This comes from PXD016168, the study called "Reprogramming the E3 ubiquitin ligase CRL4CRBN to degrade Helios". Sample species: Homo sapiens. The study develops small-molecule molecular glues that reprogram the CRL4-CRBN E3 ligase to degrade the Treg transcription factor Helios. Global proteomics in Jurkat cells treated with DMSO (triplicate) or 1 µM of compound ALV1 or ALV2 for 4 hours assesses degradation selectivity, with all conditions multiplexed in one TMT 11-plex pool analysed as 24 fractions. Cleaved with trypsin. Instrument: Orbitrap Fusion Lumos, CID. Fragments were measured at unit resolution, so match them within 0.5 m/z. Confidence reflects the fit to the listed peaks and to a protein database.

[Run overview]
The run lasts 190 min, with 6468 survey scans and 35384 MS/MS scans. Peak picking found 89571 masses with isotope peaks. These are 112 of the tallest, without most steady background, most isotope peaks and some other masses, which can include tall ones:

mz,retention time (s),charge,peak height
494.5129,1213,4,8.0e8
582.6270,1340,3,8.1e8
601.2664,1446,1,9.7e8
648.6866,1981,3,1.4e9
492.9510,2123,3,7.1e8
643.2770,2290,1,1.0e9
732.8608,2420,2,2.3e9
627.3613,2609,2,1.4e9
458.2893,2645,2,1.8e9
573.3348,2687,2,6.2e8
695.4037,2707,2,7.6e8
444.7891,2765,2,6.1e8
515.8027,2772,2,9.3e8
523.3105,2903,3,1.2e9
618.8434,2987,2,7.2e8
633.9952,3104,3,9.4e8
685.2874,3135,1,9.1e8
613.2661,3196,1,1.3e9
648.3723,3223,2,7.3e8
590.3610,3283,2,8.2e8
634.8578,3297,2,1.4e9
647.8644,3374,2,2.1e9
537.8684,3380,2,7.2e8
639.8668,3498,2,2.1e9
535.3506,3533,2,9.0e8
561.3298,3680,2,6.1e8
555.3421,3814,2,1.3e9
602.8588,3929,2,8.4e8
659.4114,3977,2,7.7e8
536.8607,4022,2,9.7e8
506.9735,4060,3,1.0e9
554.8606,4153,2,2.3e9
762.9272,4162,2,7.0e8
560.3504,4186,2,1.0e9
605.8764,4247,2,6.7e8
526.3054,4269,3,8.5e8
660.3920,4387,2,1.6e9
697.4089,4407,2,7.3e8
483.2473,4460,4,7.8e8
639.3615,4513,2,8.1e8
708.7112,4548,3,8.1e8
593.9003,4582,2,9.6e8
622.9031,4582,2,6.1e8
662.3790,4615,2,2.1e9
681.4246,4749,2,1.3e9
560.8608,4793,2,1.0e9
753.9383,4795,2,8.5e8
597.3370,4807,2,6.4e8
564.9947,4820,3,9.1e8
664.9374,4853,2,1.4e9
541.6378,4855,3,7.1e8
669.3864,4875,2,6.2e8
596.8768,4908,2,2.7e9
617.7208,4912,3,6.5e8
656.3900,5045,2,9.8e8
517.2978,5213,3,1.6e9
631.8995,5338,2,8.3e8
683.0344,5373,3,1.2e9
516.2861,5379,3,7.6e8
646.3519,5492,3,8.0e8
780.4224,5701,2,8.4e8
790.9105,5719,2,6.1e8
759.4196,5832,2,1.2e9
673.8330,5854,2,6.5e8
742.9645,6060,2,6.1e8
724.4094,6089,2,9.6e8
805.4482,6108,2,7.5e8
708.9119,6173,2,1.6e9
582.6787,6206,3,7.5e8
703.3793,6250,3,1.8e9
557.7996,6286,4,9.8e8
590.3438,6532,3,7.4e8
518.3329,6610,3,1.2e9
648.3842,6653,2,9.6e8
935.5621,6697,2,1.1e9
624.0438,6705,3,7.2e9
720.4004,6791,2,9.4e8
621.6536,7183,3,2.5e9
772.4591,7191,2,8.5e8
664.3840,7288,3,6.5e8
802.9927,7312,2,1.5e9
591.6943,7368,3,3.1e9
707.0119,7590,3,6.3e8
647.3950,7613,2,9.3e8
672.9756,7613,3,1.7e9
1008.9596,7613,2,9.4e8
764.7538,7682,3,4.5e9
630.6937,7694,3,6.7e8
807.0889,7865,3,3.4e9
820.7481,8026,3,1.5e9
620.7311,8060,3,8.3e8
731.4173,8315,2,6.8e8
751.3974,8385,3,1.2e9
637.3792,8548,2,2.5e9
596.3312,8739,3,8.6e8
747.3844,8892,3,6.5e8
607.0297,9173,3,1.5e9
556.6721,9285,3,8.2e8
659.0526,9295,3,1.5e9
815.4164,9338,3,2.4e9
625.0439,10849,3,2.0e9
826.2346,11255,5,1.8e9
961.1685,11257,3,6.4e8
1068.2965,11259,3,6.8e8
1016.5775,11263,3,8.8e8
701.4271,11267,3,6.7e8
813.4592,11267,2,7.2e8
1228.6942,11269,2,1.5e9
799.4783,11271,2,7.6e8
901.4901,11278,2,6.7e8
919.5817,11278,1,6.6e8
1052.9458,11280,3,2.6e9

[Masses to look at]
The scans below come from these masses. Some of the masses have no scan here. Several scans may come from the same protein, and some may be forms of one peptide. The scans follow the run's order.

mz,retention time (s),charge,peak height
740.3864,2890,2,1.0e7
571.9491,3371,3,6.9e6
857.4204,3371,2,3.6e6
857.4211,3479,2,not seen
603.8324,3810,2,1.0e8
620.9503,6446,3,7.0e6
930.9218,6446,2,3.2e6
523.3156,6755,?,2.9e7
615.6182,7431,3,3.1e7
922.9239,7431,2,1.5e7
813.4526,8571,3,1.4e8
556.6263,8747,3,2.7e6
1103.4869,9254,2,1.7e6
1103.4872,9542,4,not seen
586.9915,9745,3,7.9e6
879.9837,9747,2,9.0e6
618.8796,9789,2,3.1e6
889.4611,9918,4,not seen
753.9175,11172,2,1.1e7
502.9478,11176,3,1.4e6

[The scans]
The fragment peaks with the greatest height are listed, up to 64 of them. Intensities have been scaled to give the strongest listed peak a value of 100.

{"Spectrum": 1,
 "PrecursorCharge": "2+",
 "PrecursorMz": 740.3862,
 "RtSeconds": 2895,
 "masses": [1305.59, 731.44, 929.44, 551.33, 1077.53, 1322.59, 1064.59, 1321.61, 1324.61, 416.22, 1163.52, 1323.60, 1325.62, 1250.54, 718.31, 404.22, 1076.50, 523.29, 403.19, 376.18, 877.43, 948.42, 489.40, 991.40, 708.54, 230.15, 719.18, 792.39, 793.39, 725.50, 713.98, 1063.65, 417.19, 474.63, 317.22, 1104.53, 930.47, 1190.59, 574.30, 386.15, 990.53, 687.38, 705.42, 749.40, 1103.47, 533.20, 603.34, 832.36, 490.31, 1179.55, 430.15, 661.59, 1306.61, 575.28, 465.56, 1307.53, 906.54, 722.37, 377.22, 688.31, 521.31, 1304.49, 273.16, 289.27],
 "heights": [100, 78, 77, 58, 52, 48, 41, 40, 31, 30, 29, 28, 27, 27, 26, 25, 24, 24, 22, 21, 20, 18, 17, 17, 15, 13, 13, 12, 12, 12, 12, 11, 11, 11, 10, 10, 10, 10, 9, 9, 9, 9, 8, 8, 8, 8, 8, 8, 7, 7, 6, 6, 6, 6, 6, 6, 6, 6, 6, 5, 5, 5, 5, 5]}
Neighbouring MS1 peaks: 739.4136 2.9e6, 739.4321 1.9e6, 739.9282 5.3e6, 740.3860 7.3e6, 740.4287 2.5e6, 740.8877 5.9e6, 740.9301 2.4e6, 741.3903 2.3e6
Sequence: [TMT6plex]-SSFPTQAELDR, 0.99
Peak annotations:
273.16	y2-NH3
289.27	a1
317.22	b1
376.18	a2
386.15	b2-H2O or y3-NH3
403.19	y3
404.22	b2
523.29	a3
533.20	b3-H2O
551.33	b3
603.34	y5
749.40	b5
832.36	y7
877.43	b6
929.44	y8
948.42	b7
1076.50	y9
1077.53	b8
1163.52	y10
1190.59	b9
1305.59	b10
1306.61	b10 isotope

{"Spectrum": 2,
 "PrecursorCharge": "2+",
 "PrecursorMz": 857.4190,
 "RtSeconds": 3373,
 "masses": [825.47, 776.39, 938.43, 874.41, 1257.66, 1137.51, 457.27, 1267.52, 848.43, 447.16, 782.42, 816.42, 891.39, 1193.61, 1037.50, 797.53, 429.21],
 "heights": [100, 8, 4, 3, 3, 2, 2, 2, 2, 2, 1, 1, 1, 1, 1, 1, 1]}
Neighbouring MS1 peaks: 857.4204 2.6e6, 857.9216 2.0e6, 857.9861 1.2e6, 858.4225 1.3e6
Sequence: [TMT6plex]-AM[Oxidation]EFVDVTESNAR, 0.90
Peak annotations:
447.16	y4
776.39	y7
874.41	y8-NH3
938.43	b6
1037.50	b7

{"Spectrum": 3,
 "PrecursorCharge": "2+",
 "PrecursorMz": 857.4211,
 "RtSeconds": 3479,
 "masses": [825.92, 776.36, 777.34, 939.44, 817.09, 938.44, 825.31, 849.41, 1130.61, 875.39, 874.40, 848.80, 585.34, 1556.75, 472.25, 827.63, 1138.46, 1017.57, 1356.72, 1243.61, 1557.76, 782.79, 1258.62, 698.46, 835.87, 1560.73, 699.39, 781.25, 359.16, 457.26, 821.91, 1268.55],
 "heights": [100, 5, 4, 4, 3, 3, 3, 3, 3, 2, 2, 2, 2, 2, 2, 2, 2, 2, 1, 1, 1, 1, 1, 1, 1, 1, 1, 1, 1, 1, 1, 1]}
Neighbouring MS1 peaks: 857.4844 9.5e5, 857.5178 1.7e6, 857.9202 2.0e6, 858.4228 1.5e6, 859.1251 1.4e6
Sequence: [TMT6plex]-AM[Oxidation]EFVDVTESNAR, 0.60
Peak annotations:
776.36	y7
938.44	b6

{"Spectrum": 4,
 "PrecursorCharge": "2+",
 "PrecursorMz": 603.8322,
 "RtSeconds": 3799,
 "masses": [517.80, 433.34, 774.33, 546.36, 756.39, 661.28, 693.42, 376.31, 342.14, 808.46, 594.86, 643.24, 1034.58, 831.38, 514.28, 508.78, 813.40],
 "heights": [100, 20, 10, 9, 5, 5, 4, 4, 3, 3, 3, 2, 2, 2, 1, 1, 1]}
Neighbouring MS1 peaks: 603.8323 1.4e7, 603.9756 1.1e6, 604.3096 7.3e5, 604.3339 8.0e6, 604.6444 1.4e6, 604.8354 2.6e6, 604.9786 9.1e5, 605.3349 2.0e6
Sequence: TAPEDFLGK[TMT6plex], 0.99
Peak annotations:
376.31	y1
433.34	y2
514.28	b5
517.80	y7 2+
546.36	y3
594.86	parent-H2O 2+
643.24	b6-H2O
661.28	b6
693.42	y4
756.39	b7-H2O
774.33	b7
808.46	y5
813.40	b8-H2O
831.38	b8
1034.58	y7

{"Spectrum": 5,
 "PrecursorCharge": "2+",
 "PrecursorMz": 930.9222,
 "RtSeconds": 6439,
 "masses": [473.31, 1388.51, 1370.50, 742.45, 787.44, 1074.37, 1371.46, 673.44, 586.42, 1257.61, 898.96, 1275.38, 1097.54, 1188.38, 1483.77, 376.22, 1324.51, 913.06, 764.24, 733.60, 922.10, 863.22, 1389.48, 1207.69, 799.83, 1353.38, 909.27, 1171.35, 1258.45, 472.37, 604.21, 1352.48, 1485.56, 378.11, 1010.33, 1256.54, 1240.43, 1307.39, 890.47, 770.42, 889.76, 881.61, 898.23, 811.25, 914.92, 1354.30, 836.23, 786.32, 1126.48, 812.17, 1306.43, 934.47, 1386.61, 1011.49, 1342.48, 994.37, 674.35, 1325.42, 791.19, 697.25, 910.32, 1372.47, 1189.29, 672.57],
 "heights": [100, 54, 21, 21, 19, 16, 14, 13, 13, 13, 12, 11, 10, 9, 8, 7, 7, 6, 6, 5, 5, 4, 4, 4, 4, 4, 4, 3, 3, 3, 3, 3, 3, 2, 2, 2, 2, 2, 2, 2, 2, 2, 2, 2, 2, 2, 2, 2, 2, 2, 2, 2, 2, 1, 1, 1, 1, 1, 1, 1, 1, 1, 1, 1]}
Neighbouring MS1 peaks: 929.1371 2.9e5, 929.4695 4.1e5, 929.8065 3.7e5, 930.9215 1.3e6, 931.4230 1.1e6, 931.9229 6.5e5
Sequence: M[Oxidation]DDPEC[Carbamidomethyl]YFNSLPK[TMT6plex], 0.99
Peak annotations:
376.22	y1
378.11	b3
473.31	y2
586.42	y3
604.21	b5
673.44	y4
674.35	y4 isotope
742.45	y10 2+
764.24	b6
770.42	y5-NH3
787.44	y5
799.83	y11 2+
909.27	b7-H2O
910.32	b7-H2O isotope
922.10	parent-H2O 2+
1074.37	b8
1097.54	y7
1171.35	b9-NH3
1188.38	b9
1189.29	b9 isotope
1257.61	y8
1275.38	b10
1370.50	b11-H2O
1388.51	b11
1389.48	b11 isotope
1483.77	y10
1485.56	b12

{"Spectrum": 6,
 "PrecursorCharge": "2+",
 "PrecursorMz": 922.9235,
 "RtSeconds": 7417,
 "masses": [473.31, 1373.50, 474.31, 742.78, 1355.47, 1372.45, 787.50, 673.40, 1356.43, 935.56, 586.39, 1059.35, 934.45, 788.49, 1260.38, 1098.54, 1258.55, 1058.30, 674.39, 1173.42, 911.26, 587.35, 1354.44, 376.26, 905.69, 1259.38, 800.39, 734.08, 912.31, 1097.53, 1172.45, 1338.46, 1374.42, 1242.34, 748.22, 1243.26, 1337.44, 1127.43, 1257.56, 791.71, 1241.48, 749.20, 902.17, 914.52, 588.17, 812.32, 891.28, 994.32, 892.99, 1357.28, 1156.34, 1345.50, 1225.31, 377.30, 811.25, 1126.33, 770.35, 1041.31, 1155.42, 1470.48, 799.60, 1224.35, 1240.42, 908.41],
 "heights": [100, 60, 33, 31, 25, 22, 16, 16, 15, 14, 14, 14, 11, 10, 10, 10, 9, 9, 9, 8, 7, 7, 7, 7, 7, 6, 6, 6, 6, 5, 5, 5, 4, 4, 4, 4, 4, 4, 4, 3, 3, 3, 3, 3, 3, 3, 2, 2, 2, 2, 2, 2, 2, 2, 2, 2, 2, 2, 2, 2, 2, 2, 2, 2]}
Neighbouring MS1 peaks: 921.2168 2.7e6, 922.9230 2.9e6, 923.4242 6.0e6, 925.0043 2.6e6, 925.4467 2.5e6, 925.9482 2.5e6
Compared with scan 5, the neutral mass is about 16.00 Da lighter. Shared peaks include scan 5's y1, y2, y3, y4, y5, y7, y8 and y10 2+. Moved by the same mass: scan 5's b5 to 588.17, b6 to 748.22, b8 to 1058.30, b9 to 1172.45, b10 to 1259.38.
Sequence: MDDPEC[Carbamidomethyl]YFNSLPK[TMT6plex], 0.99
Peak annotations:
376.26	y1
377.30	y1 isotope
473.31	y2
474.31	y2 isotope
586.39	y3
588.17	b5
673.40	y4
674.39	y4 isotope
742.78	y10 2+
748.22	b6
787.50	y5
788.49	y5 isotope
911.26	b7
934.45	y6
1058.30	b8
1097.53	y7
1155.42	b9-NH3
1172.45	b9
1241.48	b10-H2O
1242.34	b10-NH3
1243.26	b10-NH3 isotope
1257.56	y8
1259.38	b10
1354.44	b11-H2O
1355.47	b11-NH3
1356.43	b11-NH3 isotope
1372.45	b11

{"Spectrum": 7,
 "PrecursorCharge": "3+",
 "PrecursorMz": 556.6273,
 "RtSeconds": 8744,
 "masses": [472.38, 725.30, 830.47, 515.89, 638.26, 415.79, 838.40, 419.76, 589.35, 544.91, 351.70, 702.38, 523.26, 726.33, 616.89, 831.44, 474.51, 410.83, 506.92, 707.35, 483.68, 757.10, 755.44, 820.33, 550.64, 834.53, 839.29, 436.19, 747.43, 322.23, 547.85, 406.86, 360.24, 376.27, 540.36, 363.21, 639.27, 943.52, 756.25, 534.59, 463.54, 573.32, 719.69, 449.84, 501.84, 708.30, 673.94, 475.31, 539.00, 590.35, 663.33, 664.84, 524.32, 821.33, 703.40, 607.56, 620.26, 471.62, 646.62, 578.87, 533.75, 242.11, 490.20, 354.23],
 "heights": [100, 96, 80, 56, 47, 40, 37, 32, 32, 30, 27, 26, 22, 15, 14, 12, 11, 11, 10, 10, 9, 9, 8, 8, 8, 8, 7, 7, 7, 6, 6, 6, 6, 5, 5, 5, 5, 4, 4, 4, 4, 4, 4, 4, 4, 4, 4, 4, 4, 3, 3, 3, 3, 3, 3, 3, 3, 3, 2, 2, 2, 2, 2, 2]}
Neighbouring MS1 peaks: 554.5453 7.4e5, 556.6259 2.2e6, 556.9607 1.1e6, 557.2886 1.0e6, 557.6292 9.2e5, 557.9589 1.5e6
Sequence: [TMT6plex]-LMDLQLSDSNFR, 0.99
Peak annotations:
322.23	y2
351.70	b4 2+
363.21	y6 2+
410.83	y7-H2O 2+
415.79	b5 2+
419.76	y7 2+
436.19	y3
472.38	b6 2+
483.68	y8 2+
506.92	b7-H2O 2+
515.89	b7 2+
523.26	y4
524.32	y4 isotope
540.36	y9 2+
573.32	b8 2+
589.35	b3
590.35	b3 isotope
616.89	b9 2+
620.26	y5-H2O
638.26	y5
639.27	y5 isotope
663.33	y11 2+
673.94	b10 2+
702.38	b4
703.40	b4 isotope
707.35	y6-H2O
725.30	y6
726.33	y6 isotope
747.43	b11 2+
830.47	b5
831.44	b5 isotope
838.40	y7
839.29	y7 isotope
943.52	b6

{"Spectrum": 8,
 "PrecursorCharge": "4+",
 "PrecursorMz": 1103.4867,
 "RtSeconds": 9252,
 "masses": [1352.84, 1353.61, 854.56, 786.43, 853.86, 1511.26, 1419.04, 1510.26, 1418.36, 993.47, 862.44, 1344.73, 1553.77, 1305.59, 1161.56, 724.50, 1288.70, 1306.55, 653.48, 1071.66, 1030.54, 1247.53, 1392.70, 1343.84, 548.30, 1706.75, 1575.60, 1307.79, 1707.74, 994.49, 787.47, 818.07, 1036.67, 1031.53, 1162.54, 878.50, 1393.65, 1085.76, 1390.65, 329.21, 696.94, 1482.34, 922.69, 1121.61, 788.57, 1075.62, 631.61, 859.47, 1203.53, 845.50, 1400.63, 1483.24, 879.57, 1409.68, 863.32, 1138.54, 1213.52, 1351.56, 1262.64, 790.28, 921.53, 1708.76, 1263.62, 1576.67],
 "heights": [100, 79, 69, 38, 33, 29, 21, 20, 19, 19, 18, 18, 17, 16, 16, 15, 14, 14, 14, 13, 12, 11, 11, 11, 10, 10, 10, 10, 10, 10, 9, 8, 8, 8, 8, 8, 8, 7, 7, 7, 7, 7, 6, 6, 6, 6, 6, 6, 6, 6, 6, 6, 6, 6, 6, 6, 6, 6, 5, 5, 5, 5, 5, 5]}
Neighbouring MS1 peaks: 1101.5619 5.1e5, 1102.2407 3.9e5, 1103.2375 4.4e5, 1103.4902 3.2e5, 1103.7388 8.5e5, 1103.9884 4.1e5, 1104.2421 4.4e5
Sequence: [TMT6plex]-VPGSSEPFMTQGQMPNSSMQDM[Oxidation]YNQSPSGAMSNLGMGQR isolated at M+1, 0.45 / [TMT6plex]-VPGSSEPFMTQGQMPN[Deamidated]SSMQDM[Oxidation]YNQSPSGAMSNLGMGQR, 0.15 / [TMT6plex]-VPGSSEPFMTQGQMPNSSM[Oxidation]QDMYN[Deamidated]QSPSGAMSNLGMGQR, 0.05 / [TMT6plex]-VPGSSEPFMTQGQMPNSSMQDM[Oxidation]YN[Deamidated]QSPSGAMSNLGMGQR, 0.05
Peak annotations, assuming the first:
329.21	b1
548.30	y5
653.48	y13 2+
696.94	y14 2+
724.50	b12 2+
786.43	b6
787.47	b6 isotope
818.07	y16 2+
845.50	y8-NH3
853.86	b14 2+
862.44	y8
863.32	y8 isotope
993.47	y9
994.49	y9 isotope
1030.54	b8 or y19 2+
1121.61	y11
1161.56	b9
1162.54	b9 isotope
1203.53	y22 2+
1262.64	b10
1263.62	b10 isotope
1305.59	y13
1306.55	y13 isotope
1352.84	y25 2+
1390.65	b11
1392.70	y14
1393.65	y14 isotope
1418.36	y26 2+
1482.34	y27 2+
1706.75	b14
1707.74	b14 isotope

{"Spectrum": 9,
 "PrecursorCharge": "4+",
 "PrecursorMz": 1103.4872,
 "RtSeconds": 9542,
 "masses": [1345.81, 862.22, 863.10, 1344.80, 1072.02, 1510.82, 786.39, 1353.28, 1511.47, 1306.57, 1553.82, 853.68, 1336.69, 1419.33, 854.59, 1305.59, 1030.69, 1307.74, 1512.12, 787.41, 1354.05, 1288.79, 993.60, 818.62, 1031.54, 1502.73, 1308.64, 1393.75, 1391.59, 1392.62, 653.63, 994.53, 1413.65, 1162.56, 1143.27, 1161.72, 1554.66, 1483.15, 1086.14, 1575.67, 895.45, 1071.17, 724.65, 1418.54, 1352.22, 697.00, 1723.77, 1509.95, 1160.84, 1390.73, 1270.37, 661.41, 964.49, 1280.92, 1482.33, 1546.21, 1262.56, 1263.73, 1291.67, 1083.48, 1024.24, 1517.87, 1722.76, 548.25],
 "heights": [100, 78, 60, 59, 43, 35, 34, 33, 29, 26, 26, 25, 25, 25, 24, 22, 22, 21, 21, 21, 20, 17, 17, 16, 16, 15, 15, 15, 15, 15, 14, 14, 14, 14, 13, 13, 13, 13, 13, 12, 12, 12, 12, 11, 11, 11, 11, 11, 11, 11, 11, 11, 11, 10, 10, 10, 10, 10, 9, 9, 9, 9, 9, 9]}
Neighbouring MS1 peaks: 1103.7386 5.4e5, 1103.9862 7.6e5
Sequence: [TMT6plex]-VPGSSEPFMTQGQM[Oxidation]PNSSMQDMYNQSPSGAMSNLGMGQR isolated at M+1, 0.40 / [TMT6plex]-VPGSSEPFMTQGQMPNSSM[Oxidation]QDMYNQSPSGAMSNLGMGQR isolated at M+1, 0.25 / [TMT6plex]-VPGSSEPFMTQGQMPNSSMQDM[Oxidation]YNQSPSGAMSNLGMGQR isolated at M+1, 0.20
Same sequence; the site is what is uncertain.
Peak annotations, assuming the first:
548.25	y5
661.41	y6
697.00	y14 2+
786.39	b6
787.41	b6 isotope
862.22	y8
993.60	y9
1030.69	b8
1031.54	b8 isotope
1161.72	b9
1262.56	b10
1263.73	b10 isotope
1305.59	y13
1344.80	y25 2+
1390.73	b11
1418.54	y26 2+
1482.33	y27 2+
1509.95	b25 2+
1510.82	y28 2+
1575.67	b13
1722.76	b14
1723.77	b14 isotope

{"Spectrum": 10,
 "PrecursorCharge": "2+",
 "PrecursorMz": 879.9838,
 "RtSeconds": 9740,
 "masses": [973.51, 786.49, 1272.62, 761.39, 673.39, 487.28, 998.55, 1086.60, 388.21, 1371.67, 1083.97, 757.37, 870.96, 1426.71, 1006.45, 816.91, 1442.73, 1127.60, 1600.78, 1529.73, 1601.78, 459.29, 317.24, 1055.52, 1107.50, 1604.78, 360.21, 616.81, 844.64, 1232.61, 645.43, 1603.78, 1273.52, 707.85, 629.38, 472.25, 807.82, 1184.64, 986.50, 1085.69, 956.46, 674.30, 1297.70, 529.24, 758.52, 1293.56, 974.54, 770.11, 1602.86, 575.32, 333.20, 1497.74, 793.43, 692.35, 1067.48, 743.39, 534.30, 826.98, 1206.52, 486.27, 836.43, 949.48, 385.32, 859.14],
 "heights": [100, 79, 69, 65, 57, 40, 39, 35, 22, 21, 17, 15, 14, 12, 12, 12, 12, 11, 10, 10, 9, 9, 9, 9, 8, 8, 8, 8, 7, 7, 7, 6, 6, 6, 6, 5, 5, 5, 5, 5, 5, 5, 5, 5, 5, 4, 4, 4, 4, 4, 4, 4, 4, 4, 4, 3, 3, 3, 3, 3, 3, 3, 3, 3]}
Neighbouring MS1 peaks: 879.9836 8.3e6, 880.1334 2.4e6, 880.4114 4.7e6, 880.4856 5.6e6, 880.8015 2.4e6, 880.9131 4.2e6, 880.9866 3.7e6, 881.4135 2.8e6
Sequence: [TMT6plex]-SAVWLPDSVLEASR, 0.99
Peak annotations:
317.24	b1
333.20	y3
360.21	a2
388.21	b2
459.29	a3
487.28	b3
575.32	y5
645.43	a4
673.39	b4
743.39	y7-H2O
761.39	y7
786.49	b5
870.96	parent-H2O 2+
956.46	y9-NH3
973.51	y9
974.54	y9 isotope
998.55	b7
1067.48	b8-H2O
1085.69	b8
1086.60	y10
1184.64	b9
1272.62	y11
1273.52	y11 isotope
1297.70	b10
1371.67	y12
1426.71	b11
1442.73	y13
1497.74	b12

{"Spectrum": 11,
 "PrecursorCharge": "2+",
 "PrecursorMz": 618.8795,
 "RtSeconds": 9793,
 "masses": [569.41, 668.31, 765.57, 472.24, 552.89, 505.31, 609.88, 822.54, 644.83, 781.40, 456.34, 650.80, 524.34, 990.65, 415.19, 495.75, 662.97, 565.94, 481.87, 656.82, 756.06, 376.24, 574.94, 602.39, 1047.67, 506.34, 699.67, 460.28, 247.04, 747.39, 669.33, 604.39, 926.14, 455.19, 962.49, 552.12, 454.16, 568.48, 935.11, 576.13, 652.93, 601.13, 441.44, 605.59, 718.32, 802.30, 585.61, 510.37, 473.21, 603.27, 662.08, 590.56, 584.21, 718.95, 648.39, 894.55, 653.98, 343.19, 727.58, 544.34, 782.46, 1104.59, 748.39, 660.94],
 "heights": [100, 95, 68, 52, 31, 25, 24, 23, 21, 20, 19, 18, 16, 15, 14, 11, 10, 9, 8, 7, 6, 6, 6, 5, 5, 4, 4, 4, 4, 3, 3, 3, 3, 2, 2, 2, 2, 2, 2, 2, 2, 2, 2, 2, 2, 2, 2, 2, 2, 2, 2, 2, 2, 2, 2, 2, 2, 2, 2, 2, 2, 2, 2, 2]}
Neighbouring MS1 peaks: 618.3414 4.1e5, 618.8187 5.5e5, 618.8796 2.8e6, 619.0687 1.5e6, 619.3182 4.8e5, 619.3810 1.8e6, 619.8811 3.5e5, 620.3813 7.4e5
Sequence: [TMT6plex]-LILPVGPAGGN, 0.99
Peak annotations:
247.04	y3
415.19	y5
454.16	y6-H2O
455.19	y6-NH3
456.34	b2
472.24	y6
473.21	y6 isotope
569.41	b3
609.88	parent-H2O 2+
668.31	y8
669.33	y8 isotope
765.57	b5
781.40	y9
782.46	y9 isotope
822.54	b6
990.65	b8
1047.67	b9

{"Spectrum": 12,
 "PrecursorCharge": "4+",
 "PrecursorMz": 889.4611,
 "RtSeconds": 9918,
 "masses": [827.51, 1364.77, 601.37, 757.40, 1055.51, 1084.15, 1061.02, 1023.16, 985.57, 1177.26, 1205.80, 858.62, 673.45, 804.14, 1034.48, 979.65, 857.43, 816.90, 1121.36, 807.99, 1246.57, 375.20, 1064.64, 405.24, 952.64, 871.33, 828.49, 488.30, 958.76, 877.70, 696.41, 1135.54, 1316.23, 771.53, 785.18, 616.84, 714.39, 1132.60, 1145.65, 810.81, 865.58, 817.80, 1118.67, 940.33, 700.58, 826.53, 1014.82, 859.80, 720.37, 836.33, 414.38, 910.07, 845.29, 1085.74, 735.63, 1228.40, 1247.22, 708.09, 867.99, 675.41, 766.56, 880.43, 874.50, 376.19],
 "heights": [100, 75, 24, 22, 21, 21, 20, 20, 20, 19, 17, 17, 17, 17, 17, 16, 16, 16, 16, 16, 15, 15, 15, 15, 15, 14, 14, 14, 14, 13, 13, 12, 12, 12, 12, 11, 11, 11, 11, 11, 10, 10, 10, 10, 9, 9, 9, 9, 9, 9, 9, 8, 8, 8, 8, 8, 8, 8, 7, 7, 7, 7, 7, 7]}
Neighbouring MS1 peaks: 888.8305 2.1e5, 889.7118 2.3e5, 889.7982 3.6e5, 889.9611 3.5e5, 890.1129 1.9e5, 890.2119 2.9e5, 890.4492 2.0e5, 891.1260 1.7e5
Sequence: [TMT6plex]-ALAQTLPPPTAAGESNSVTC[Carbamidomethyl]NC[Carbamidomethyl]GQEAVLLTVR, 0.90
Peak annotations:
375.20	y3
414.38	b2 or b6 2+
488.30	y4
601.37	y5
696.41	b5-H2O
700.58	y6
714.39	b5
771.53	y7
827.51	b6
828.49	b6 isotope
1085.74	y10
1118.67	b9
1316.23	y25 2+
1364.77	y26 2+

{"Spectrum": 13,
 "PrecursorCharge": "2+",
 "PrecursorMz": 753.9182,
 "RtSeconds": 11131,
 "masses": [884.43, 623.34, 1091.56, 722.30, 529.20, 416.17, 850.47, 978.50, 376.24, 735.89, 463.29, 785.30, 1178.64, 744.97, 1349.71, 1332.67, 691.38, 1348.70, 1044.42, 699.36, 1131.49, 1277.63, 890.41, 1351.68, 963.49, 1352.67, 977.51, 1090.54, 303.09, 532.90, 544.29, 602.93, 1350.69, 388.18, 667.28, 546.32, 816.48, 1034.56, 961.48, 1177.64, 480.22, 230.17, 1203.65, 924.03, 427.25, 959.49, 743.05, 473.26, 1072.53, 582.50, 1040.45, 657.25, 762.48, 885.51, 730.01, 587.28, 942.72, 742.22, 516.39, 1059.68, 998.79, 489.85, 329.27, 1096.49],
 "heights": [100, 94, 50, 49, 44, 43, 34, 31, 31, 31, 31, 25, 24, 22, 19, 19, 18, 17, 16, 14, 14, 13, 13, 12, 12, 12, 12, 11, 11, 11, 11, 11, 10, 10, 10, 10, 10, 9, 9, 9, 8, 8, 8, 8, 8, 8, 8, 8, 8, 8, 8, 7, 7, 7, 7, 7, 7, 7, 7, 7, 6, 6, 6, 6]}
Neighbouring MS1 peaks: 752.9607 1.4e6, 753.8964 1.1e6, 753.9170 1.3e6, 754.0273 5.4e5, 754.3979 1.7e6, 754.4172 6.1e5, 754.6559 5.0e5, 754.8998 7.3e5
Sequence: [TMT6plex]-WGAFAQSILER, 0.99
Peak annotations:
388.18	a1
416.17	b1
473.26	b2
516.39	a3
544.29	b3
546.32	y10 2+
691.38	b4
744.97	parent-H2O 2+
762.48	b5
816.48	y7
890.41	b6
959.49	b7-H2O
963.49	y8
977.51	b7
1034.56	y9
1072.53	b8-H2O
1090.54	b8
1091.56	y10
1203.65	b9
1332.67	b10

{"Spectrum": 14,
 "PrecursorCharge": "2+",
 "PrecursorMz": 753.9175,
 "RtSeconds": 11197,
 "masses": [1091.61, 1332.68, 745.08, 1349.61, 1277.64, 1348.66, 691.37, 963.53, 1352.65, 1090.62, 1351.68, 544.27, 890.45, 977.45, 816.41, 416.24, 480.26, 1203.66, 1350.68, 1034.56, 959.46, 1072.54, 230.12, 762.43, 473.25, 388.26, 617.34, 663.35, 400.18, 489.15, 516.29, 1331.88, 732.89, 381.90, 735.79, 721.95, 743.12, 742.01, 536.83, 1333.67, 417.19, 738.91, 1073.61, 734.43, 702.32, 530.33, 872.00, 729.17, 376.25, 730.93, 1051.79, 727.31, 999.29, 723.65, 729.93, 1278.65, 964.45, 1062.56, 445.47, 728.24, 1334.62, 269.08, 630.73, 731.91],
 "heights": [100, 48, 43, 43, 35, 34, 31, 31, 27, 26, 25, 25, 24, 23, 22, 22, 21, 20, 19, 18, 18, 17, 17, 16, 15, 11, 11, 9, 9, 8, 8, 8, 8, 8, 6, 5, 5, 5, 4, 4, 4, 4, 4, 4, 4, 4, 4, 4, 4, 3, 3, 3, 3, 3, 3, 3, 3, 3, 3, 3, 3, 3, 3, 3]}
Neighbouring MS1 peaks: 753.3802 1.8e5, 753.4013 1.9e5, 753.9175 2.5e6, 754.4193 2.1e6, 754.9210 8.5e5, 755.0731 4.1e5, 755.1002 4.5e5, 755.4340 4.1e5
Same precursor as scan 13. Recurring here: scan 13's b7, b8, b9, b10, y7, y8, y9 and y10.
Sequence: [TMT6plex]-WGAFAQSILER, 0.99
Peak annotations:
388.26	a1
400.18	y3-NH3
416.24	b1
417.19	y3
473.25	b2
516.29	a3
530.33	y4
544.27	b3
617.34	y5
663.35	a4
691.37	b4
727.31	y6-H2O
734.43	a5
745.08	parent-H2O 2+
762.43	b5
816.41	y7
890.45	b6
959.46	b7-H2O
963.53	y8
964.45	y8 isotope
977.45	b7
1034.56	y9
1062.56	a8
1072.54	b8-H2O
1090.62	b8
1091.61	y10
1203.66	b9
1332.68	b10
1333.67	b10 isotope

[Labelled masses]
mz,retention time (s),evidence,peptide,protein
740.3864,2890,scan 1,[TMT6plex]-SSFPTQAELDR,ZHX2
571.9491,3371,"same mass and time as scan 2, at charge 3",[TMT6plex]-AM[Oxidation]EFVDVTESNAR,GATD1
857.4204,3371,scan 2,[TMT6plex]-AM[Oxidation]EFVDVTESNAR,GATD1
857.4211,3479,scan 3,[TMT6plex]-AM[Oxidation]EFVDVTESNAR (uncertain),"GATD1, if the peptide is right"
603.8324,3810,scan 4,TAPEDFLGK[TMT6plex],THOC1
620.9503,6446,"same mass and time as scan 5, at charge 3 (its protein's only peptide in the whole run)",M[Oxidation]DDPEC[Carbamidomethyl]YFNSLPK[TMT6plex],KYAT3 (rests on one peptide)
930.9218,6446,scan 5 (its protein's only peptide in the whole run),M[Oxidation]DDPEC[Carbamidomethyl]YFNSLPK[TMT6plex],KYAT3 (rests on one peptide)
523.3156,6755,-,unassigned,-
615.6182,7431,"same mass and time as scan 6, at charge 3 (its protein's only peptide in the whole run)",MDDPEC[Carbamidomethyl]YFNSLPK[TMT6plex],KYAT3 (rests on one peptide)
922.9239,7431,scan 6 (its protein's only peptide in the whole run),MDDPEC[Carbamidomethyl]YFNSLPK[TMT6plex],KYAT3 (rests on one peptide)
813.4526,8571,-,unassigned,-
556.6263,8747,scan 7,[TMT6plex]-LMDLQLSDSNFR,THOC1
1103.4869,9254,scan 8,[TMT6plex]-VPGSSEPFMTQGQMPNSSMQDM[Oxidation]YNQSPSGAMSNLGMGQR isolated at M+1 (only a guess),"ARID1B, if the peptide is right"
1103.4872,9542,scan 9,[TMT6plex]-VPGSSEPFMTQGQM[Oxidation]PNSSMQDMYNQSPSGAMSNLGMGQR isolated at M+1 (site uncertain),ARID1B
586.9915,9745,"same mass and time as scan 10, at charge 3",[TMT6plex]-SAVWLPDSVLEASR,TOP3A
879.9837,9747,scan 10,[TMT6plex]-SAVWLPDSVLEASR,TOP3A
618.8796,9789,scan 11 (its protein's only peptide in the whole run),[TMT6plex]-LILPVGPAGGN,PCMT1 (rests on one peptide)
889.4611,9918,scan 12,[TMT6plex]-ALAQTLPPPTAAGESNSVTC[Carbamidomethyl]NC[Carbamidomethyl]GQEAVLLTVR,TOP3A
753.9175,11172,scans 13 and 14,[TMT6plex]-WGAFAQSILER,TOP3A
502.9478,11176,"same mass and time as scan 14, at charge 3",[TMT6plex]-WGAFAQSILER,TOP3A

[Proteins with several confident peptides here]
- Scans 4 and 7: 2 peptides of THO complex subunit 1 (THOC1, Q96FV9). These scans cover residues 307-318 and 417-425 of its 657 residues.
- Scans 10, 12, 13 and 14: 3 peptides of DNA topoisomerase 3-alpha (TOP3A, Q13472). These scans cover residues 389-399, 687-700 and 794-825 of its 1001 residues.